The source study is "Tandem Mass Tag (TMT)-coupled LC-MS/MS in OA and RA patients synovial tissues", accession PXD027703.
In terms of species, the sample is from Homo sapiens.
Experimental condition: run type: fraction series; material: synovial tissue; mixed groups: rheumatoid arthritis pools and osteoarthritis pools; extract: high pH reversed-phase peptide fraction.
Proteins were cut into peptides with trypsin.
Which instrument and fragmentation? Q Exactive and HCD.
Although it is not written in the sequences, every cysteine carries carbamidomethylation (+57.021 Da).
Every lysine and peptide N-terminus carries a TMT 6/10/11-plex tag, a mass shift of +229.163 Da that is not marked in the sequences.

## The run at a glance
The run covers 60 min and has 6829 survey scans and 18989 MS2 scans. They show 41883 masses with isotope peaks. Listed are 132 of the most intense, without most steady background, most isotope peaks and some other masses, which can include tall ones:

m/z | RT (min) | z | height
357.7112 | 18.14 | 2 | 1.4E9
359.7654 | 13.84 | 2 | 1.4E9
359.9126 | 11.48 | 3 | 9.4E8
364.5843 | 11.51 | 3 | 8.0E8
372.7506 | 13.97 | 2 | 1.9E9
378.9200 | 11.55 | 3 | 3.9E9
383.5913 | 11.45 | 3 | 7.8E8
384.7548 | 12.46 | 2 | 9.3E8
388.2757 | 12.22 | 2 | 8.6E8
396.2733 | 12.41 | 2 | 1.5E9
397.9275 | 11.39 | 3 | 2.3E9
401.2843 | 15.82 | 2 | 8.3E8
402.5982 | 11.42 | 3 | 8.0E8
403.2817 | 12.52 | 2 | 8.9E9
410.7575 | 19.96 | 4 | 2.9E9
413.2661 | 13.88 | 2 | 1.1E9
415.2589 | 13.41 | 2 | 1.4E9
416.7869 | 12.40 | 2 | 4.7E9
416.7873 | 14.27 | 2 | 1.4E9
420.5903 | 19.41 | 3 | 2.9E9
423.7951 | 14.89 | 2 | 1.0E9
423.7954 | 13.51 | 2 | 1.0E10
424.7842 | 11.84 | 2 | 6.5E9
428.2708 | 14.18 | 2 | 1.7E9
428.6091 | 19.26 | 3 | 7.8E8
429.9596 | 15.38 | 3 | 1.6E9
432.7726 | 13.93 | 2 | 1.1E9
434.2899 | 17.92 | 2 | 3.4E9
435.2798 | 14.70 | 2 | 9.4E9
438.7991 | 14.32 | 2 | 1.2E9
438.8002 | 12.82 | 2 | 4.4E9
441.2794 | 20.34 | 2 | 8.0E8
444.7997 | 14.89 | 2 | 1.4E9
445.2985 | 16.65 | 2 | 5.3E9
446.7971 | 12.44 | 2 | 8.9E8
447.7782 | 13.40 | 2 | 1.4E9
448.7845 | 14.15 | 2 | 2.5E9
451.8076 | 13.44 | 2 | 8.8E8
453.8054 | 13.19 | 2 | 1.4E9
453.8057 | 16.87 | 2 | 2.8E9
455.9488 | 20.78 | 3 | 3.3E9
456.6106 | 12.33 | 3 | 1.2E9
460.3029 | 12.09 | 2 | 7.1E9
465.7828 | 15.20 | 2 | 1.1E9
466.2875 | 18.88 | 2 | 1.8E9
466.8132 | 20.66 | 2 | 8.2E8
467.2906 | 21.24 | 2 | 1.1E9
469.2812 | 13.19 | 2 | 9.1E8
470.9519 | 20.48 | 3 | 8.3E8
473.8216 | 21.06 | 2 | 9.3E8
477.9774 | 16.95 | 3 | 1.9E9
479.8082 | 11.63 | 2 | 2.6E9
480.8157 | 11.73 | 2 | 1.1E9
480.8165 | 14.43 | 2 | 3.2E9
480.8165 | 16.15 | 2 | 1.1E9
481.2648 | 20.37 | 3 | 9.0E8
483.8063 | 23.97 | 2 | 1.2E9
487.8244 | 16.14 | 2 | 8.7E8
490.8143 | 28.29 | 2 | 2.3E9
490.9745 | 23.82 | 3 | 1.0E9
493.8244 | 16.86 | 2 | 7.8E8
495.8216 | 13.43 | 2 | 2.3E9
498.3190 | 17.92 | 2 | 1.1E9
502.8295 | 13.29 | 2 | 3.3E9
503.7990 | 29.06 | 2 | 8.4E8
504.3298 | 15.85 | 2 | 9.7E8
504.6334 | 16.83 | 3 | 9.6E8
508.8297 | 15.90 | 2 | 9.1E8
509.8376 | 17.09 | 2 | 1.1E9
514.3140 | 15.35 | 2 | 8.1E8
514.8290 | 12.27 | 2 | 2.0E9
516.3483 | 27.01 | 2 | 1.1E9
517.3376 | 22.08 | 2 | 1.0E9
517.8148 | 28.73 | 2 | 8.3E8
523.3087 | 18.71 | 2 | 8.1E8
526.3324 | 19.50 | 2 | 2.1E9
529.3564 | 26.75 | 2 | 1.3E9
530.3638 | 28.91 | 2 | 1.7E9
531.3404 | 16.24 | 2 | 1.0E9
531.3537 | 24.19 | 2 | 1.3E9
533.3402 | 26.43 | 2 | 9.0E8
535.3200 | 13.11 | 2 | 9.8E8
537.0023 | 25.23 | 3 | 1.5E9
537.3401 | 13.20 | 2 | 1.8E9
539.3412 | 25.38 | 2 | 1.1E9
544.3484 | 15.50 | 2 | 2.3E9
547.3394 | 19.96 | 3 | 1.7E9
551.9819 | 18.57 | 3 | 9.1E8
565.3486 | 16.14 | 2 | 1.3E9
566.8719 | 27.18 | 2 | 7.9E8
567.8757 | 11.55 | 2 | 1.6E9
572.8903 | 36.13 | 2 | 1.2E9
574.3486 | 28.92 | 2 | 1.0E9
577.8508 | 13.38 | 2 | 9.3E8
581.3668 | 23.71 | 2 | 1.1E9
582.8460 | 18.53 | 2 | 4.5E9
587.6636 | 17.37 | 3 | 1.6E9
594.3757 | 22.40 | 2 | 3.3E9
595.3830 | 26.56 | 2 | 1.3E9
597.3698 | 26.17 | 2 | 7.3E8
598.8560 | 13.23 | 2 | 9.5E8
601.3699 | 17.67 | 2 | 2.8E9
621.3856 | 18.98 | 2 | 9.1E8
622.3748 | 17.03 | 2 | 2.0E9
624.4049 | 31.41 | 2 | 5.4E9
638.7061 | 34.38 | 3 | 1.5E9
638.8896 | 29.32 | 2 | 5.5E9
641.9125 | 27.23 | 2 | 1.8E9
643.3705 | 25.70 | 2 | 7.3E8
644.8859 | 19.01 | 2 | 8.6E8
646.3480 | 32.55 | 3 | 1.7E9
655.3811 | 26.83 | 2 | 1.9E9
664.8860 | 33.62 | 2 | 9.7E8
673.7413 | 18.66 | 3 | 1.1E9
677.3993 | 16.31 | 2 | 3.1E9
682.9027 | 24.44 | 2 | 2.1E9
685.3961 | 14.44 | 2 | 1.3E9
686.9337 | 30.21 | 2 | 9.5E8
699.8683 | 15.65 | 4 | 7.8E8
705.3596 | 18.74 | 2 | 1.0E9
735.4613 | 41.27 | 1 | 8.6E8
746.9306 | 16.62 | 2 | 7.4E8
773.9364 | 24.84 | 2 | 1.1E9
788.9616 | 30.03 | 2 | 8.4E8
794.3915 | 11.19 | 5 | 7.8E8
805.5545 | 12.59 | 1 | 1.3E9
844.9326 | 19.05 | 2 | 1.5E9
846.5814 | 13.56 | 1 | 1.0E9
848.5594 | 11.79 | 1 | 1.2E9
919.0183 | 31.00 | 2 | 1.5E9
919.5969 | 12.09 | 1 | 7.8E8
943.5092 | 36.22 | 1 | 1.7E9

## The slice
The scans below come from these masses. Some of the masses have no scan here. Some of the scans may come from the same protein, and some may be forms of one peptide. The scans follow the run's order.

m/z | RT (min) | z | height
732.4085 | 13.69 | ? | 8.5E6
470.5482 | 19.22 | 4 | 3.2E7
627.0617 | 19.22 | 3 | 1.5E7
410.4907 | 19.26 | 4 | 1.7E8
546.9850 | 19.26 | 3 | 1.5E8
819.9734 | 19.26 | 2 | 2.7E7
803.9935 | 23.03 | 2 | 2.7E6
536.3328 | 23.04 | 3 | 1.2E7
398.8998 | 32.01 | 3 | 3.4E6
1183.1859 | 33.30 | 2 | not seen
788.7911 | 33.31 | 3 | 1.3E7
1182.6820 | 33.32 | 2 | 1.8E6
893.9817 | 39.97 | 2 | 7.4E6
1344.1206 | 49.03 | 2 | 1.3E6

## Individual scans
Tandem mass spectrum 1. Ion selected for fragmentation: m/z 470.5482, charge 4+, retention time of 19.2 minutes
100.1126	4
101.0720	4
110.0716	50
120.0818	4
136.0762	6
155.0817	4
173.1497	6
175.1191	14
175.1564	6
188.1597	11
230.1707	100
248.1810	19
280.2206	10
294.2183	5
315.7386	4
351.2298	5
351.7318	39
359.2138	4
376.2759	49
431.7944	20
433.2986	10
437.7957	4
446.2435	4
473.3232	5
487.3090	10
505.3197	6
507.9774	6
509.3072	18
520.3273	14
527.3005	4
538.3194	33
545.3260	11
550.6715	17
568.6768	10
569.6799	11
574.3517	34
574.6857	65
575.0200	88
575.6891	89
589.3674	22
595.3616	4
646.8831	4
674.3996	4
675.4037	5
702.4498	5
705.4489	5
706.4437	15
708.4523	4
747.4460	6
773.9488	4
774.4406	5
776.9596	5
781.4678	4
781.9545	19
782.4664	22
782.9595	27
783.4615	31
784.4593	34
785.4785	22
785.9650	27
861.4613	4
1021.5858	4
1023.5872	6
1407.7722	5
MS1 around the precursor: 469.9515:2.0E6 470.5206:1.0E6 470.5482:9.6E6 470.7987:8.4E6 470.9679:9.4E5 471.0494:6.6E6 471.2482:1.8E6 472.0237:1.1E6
Fragment matches:
376.2759 y1
505.3197 y2
431.7944 y3(2+)
589.3674 y6(2+)
646.8831 y7(2+)
294.2183 b1(2+)
702.4498 b2
351.7318 b2(2+)
509.3072 b5(2+)
487.3090 y2-H2O
230.1707 tag ion
Likeliest peptide: KDSLDKEK, probability 0.99
Source protein: Ceruloplasmin (CP, P00450)

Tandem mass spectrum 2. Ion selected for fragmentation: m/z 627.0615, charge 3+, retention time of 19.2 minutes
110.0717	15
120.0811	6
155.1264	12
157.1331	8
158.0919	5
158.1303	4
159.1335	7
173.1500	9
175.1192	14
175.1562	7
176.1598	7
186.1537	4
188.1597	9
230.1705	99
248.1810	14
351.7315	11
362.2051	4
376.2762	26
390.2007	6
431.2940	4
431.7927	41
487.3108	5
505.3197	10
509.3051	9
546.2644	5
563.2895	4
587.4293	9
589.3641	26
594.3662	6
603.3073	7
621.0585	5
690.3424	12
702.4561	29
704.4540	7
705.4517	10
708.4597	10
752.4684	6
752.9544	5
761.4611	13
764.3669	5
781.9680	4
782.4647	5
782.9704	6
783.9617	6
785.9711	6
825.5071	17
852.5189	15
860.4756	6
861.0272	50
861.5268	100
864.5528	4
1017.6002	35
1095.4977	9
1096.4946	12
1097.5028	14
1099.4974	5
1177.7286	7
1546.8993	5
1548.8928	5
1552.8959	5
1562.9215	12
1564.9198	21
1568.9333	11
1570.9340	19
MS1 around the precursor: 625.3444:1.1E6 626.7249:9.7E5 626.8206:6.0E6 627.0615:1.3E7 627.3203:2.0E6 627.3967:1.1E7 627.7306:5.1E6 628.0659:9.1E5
The same neutral mass as scan 1, at another charge and at about the same time. The peaks in common include scan 1's b2, b2(2+), b5(2+), y1, y2, y3(2+) and y6(2+).
Fragment matches:
376.2762 y1
505.3197 y2
431.7927 y3(2+)
1177.7286 y6
589.3641 y6(2+)
587.4293 b1
702.4561 b2
351.7315 b2(2+)
1017.6002 b5
509.3051 b5(2+)
487.3108 y2-H2O
621.0585 precursor-H2O(3+)
230.1705 tag ion
Likeliest peptide: KDSLDKEK, probability 0.98
Source protein: Ceruloplasmin (CP, P00450)

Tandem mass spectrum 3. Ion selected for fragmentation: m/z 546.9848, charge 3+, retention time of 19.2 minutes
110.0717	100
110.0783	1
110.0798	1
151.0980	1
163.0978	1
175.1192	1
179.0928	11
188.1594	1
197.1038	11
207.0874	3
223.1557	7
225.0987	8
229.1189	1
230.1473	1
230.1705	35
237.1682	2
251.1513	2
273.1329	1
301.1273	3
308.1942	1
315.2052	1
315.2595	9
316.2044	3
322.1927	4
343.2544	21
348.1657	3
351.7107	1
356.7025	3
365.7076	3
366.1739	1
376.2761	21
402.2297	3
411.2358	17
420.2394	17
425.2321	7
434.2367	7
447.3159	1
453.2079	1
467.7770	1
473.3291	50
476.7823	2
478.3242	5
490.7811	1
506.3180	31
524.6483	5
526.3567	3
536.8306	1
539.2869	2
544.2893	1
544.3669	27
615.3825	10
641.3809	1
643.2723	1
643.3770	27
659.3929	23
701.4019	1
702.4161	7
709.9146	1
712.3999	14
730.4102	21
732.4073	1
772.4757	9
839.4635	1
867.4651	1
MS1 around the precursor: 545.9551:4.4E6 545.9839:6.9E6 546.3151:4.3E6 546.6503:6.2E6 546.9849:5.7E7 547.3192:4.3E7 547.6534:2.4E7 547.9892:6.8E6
Fragment matches:
376.2761 y1
473.3291 y2
237.1682 y2(2+)
544.3669 y3
659.3929 y4
772.4757 y5
343.2544 b1
506.3180 b2
643.3770 b3
322.1927 b3(2+)
730.4102 b4
365.7076 b4(2+)
867.4651 b5
434.2367 b5(2+)
490.7811 b6(2+)
526.3567 y3-H2O
641.3809 y4-H2O
712.3999 b4-H2O
356.7025 b4-H2O(2+)
425.2321 b5-H2O(2+)
539.2869 b7-H2O(2+)
315.2595 a1
478.3242 a2
615.3825 a3
702.4161 a4
197.1038 int(HS-CO)
207.0874 int(HS-H2O)
223.1557 int(HI-CO)
225.0987 int(HS)
229.1189 int(ID)
251.1513 int(HI)
273.1329 int(YH-CO)
301.1273 int(YH)
453.2079 int(SHID)
110.0717 imm. H
230.1705 tag ion
Likeliest peptide: IYHSHIDAPK, probability 0.99
Source protein: Ceruloplasmin (CP, P00450)

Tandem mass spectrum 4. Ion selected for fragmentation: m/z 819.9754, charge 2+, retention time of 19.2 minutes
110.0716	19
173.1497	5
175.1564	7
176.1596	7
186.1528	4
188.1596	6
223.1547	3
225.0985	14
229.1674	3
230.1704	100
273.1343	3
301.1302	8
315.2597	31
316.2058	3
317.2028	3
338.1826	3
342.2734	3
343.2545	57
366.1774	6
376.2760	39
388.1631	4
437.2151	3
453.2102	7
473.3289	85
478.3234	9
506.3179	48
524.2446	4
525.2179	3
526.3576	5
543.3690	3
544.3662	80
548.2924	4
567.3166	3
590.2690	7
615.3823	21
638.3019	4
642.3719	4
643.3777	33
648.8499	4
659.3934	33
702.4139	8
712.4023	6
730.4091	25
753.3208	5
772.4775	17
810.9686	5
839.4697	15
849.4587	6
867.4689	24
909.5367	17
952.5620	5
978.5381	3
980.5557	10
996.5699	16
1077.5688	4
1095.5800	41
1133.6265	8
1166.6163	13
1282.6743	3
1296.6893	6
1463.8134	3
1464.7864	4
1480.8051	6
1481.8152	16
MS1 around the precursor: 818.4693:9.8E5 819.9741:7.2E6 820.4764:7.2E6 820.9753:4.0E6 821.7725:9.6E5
Same neutral mass as scan 3, in a different charge state and at about the same time. Recurring here: scan 3's b3, b4, b5, y1, y2, y3, y4 and y5.
Fragment matches:
376.2760 y1
473.3289 y2
544.3662 y3
659.3934 y4
772.4775 y5
909.5367 y6
996.5699 y7
1133.6265 y8
567.3166 y8(2+)
1296.6893 y9
648.8499 y9(2+)
343.2545 b1
506.3179 b2
643.3777 b3
730.4091 b4
867.4689 b5
980.5557 b6
1095.5800 b7
548.2924 b7(2+)
1166.6163 b8
526.3576 y3-H2O
642.3719 y4-NH3
712.4023 b4-H2O
849.4587 b5-H2O
1077.5688 b7-H2O
315.2597 a1
478.3234 a2
615.3823 a3
702.4139 a4
839.4697 a5
952.5620 a6
810.9686 precursor-H2O(2+)
225.0985 int(HS)
273.1343 int(YH-CO)
301.1302 int(YH)
338.1826 int(SHI)
366.1774 int(HID)
388.1631 int(YHS)
437.2151 int(HIDA)
453.2102 int(SHID)
525.2179 int(YHSH)
110.0716 imm. H
230.1704 tag ion
Likeliest peptide: IYHSHIDAPK, probability 0.99
Source protein: Ceruloplasmin (CP, P00450)

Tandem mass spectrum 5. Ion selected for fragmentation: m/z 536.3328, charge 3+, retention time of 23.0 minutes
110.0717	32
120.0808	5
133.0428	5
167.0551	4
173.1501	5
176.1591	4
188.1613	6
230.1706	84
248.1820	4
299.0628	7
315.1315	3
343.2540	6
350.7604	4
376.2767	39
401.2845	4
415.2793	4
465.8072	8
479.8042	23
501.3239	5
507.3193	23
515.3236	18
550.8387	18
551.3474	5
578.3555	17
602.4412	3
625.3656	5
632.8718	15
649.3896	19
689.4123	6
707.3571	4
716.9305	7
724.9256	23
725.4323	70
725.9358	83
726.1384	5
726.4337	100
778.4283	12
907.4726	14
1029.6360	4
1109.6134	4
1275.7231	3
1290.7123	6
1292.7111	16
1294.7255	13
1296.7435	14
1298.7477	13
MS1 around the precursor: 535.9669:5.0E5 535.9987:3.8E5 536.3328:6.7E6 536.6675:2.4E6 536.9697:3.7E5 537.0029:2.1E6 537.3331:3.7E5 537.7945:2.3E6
Fragment matches:
376.2767 y1
507.3193 y2
578.3555 y3
649.3896 y4
778.4283 y5
907.4726 y6
632.8718 y7(2+)
343.2540 b1
350.7604 b2(2+)
415.2793 b3(2+)
479.8042 b4(2+)
1029.6360 b5
515.3236 b5(2+)
550.8387 b6(2+)
230.1706 tag ion
Likeliest peptide: LKEEAAMK, probability 0.99
Source protein: Protein FAM162A (FAM162A, Q96A26)

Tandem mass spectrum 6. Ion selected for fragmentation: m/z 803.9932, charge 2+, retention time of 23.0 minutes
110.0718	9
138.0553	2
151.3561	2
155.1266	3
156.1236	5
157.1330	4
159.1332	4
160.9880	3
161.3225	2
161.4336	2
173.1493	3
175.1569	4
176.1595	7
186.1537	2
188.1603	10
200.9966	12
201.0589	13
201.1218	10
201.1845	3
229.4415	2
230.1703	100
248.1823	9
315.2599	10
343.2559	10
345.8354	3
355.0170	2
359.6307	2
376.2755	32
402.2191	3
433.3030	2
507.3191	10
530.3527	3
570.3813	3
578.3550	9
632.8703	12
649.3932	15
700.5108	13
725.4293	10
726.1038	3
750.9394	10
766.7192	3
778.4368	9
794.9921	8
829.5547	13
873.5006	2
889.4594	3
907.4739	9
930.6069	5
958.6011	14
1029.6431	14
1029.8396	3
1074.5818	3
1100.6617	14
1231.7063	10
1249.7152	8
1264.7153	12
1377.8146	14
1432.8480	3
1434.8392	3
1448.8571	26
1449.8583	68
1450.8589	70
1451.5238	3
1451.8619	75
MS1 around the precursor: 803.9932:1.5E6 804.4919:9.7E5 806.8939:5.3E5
Same neutral mass as scan 5, at another charge and at about the same time. Recurring here: that scan's b5, y1, y2, y3, y4, y5, y6 and y7(2+).
Fragment matches:
376.2755 y1
507.3191 y2
578.3550 y3
649.3932 y4
778.4368 y5
907.4739 y6
1264.7153 y7
632.8703 y7(2+)
343.2559 b1
700.5108 b2
829.5547 b3
958.6011 b4
1029.6431 b5
1100.6617 b6
1231.7063 b7
889.4594 y6-H2O
315.2599 a1
930.6069 a4
794.9921 precursor-H2O(2+)
230.1703 tag ion
Likeliest peptide: LKEEAAMK, probability 0.99
Source protein: Protein FAM162A (FAM162A, Q96A26)

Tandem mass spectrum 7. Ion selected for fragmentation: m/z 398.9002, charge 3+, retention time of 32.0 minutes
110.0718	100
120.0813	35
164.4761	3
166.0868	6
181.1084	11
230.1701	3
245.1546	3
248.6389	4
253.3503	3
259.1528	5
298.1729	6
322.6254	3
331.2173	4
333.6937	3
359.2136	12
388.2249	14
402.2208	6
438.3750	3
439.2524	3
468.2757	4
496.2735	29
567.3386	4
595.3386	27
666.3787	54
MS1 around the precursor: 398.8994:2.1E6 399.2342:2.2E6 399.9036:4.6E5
Fragment matches:
359.2136 b1
496.2735 b2
248.6389 b2(2+)
595.3386 b3
298.1729 b3(2+)
331.2173 a1
468.2757 a2
567.3386 a3
110.0718 imm. H
230.1701 tag ion
Likeliest peptide: EHVQSRPL, probability 0.50
Source protein: Keratin, type I cuticular Ha6 (KRT36, O76013) (or a close relative), a common contaminant, if the peptide is right

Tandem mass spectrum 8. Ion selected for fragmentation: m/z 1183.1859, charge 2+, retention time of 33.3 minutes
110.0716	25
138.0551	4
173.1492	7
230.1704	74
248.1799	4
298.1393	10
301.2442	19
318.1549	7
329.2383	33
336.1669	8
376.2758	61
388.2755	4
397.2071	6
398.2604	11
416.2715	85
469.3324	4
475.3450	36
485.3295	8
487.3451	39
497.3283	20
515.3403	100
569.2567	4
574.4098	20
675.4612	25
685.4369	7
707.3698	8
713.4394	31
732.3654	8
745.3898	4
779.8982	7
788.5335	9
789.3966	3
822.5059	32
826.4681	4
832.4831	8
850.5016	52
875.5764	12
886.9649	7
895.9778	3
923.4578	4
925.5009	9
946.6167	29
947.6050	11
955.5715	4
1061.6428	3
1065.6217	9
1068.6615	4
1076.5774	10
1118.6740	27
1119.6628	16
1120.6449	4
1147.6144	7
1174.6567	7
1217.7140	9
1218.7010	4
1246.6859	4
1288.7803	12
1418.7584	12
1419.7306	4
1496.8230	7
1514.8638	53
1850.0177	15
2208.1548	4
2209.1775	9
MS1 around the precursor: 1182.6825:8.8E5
Fragment matches:
376.2758 y1
475.3450 y2
574.4098 y3
675.4612 y4
788.5335 y5
875.5764 y6
946.6167 y7
1061.6428 y8
1118.6740 y9
1217.7140 y10
1288.7803 y11
1514.8638 y13
826.4681 y14(2+)
1850.0177 y16
925.5009 y16(2+)
329.2383 b1
416.2715 b2
515.3403 b3
713.4394 b5
850.5016 b6
1076.5774 b8
1147.6144 b9
1246.6859 b10
1418.7584 b12
745.3898 b13(2+)
895.9778 b16(2+)
1496.8230 y13-H2O
398.2604 b2-H2O
497.3283 b3-H2O
832.4831 b6-H2O
779.8982 b14-H2O(2+)
886.9649 b16-H2O(2+)
301.2442 a1
388.2755 a2
487.3451 a3
822.5059 a6
1218.7010 a10
298.1393 int(PEA)
318.1549 int(PTH-H2O)
336.1669 int(PTH)
397.2071 int(PEAV)
569.2567 int(PEAVGD)
110.0716 imm. H
230.1704 tag ion
Likeliest peptide: VSVPTHPEAVGDASLTVVK selected as M+1, probability 0.99
Source protein: Versican core protein (VCAN, P13611)

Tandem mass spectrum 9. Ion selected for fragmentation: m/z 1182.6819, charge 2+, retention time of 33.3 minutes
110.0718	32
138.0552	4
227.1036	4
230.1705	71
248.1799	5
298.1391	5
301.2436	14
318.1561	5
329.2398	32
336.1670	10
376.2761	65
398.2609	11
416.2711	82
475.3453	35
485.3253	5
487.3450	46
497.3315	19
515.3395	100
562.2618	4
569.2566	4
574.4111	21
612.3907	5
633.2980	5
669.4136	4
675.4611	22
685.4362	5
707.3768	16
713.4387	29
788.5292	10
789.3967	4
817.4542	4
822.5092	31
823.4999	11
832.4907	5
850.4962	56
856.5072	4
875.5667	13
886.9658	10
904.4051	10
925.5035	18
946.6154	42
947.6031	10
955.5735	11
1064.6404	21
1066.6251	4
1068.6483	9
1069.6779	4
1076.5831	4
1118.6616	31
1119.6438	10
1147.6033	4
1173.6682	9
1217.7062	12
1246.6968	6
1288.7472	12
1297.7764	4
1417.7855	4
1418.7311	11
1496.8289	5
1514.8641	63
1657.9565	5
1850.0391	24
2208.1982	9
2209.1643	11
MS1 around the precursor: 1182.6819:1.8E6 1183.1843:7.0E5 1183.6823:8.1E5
Fragment matches:
376.2761 y1
475.3453 y2
574.4111 y3
675.4611 y4
788.5292 y5
875.5667 y6
946.6154 y7
1118.6616 y9
1217.7062 y10
1288.7472 y11
1417.7855 y12
1514.8641 y13
1850.0391 y16
925.5035 y16(2+)
329.2398 b1
416.2711 b2
515.3395 b3
612.3907 b4
713.4387 b5
850.4962 b6
1076.5831 b8
1246.6968 b10
1418.7311 b12
1496.8289 y13-H2O
817.4542 y14-H2O(2+)
398.2609 b2-H2O
497.3315 b3-H2O
832.4907 b6-H2O
886.9658 b16-H2O(2+)
301.2436 a1
487.3450 a3
1173.6682 precursor-H2O(2+)
227.1036 int(PE)
298.1391 int(PEA)
318.1561 int(PTH-H2O)
336.1670 int(PTH)
562.2618 int(PTHPE)
569.2566 int(PEAVGD)
633.2980 int(PTHPEA)
110.0718 imm. H
230.1705 tag ion
Likeliest peptide: VSVPTHPEAVGDASLTVVK, probability 0.99
Source protein: Versican core protein (VCAN, P13611)

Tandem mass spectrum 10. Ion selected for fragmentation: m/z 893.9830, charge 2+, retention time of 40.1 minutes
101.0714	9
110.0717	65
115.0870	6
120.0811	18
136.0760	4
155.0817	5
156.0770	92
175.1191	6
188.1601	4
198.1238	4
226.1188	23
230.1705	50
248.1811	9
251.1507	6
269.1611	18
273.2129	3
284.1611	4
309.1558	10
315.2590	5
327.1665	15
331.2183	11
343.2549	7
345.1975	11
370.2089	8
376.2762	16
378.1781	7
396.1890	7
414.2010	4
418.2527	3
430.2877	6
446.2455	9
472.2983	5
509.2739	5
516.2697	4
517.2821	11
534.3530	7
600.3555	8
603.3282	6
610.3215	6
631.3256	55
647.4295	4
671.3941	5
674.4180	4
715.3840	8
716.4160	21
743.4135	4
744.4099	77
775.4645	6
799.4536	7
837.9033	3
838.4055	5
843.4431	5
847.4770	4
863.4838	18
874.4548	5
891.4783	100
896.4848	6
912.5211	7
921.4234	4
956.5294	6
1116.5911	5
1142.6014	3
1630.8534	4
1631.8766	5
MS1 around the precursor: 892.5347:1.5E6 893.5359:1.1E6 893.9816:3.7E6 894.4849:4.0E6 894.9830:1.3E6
Fragment matches:
156.0770 y1
269.1611 y2
370.2089 y3
896.4848 y8
345.1975 b1
446.2455 b2
517.2821 b3
631.3256 b4
744.4099 b5
891.4783 b6
1116.5911 b8
1631.8766 b13
251.1507 y2-H2O
874.4548 b6-NH3
418.2527 a2
603.3282 a4
716.4160 a5
863.4838 a6
198.1238 int(PQ-CO)
226.1188 int(PQ)
309.1558 int(PQT-H2O)
327.1665 int(PQT)
414.2010 int(PQTS)
101.0714 imm. Q
110.0717 imm. H
120.0811 imm. F
230.1705 tag ion
Likeliest peptide: DTANLFPQTSLTLH, probability 0.99
Source protein: Ceruloplasmin (CP, P00450)

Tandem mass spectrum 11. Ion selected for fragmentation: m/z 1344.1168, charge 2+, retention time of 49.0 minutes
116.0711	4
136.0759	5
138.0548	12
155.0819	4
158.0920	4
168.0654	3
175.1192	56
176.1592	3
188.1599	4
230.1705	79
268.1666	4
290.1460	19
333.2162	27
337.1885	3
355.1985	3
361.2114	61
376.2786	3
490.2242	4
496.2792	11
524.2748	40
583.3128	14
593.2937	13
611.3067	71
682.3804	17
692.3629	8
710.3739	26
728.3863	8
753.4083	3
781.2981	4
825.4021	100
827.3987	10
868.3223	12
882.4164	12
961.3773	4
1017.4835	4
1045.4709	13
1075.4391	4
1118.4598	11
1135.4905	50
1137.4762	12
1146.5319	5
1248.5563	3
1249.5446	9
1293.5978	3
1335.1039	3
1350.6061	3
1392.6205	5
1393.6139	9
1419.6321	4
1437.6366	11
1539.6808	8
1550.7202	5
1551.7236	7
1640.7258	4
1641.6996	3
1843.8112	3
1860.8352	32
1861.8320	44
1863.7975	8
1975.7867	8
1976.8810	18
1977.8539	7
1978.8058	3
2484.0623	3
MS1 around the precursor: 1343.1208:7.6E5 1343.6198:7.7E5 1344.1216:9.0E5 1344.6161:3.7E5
Fragment matches:
175.1192 y1
290.1460 y2
490.2242 y4
781.2981 y6
868.3223 y7
1135.4905 y10
1248.5563 y11
1392.6205 y13
1539.6808 y14
1640.7258 y15
1860.8352 y17
361.2114 b1
524.2748 b2
611.3067 b3
710.3739 b4
825.4021 b5
882.4164 b6
1045.4709 b7
1146.5319 b8
1293.5978 b9
1350.6061 b10
1437.6366 b11
1550.7202 b12
158.0920 y1-NH3
1118.4598 y10-NH3
1843.8112 y17-NH3
593.2937 b3-H2O
692.3629 b4-H2O
1419.6321 b11-H2O
333.2162 a1
496.2792 a2
583.3128 a3
682.3804 a4
1017.4835 a7
155.0819 int(PG)
268.1666 int(LPG)
355.1985 int(GSLP)
136.0759 imm. Y
230.1705 tag ion
1393.6139 y13 isotope
1551.7236 b12 isotope
1861.8320 y17 isotope
Likeliest peptide: MYSVN[Deamidated]GYTFGSLPGLSMCAEDR selected as M+2, probability 0.90
Source protein: Ceruloplasmin (CP, P00450)

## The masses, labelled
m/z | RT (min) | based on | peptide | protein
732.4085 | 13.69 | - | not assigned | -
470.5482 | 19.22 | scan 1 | KDSLDKEK | CP
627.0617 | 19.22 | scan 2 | KDSLDKEK | CP
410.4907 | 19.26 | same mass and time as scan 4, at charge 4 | IYHSHIDAPK | CP
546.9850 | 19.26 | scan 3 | IYHSHIDAPK | CP
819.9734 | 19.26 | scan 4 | IYHSHIDAPK | CP
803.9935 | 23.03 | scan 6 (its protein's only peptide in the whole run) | LKEEAAMK | FAM162A (rests on one peptide)
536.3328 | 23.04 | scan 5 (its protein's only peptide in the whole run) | LKEEAAMK | FAM162A (rests on one peptide)
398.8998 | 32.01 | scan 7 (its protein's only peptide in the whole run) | EHVQSRPL (uncertain) | KRT36 (or a close relative), a contaminant, if the peptide is right (rests on one peptide)
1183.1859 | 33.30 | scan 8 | VSVPTHPEAVGDASLTVVK selected as M+1 | VCAN
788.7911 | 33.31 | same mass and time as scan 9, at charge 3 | VSVPTHPEAVGDASLTVVK | VCAN
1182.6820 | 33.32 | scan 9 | VSVPTHPEAVGDASLTVVK | VCAN
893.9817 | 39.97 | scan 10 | DTANLFPQTSLTLH | CP
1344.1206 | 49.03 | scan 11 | MYSVN[Deamidated]GYTFGSLPGLSMCAEDR selected as M+2 | CP

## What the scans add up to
- Scans 1, 2, 3, 4, 10 and 11: 4 peptides of Ceruloplasmin (CP, P00450). These scans cover residues 178-187, 202-209, 259-280 and 673-686 of its 1065 residues.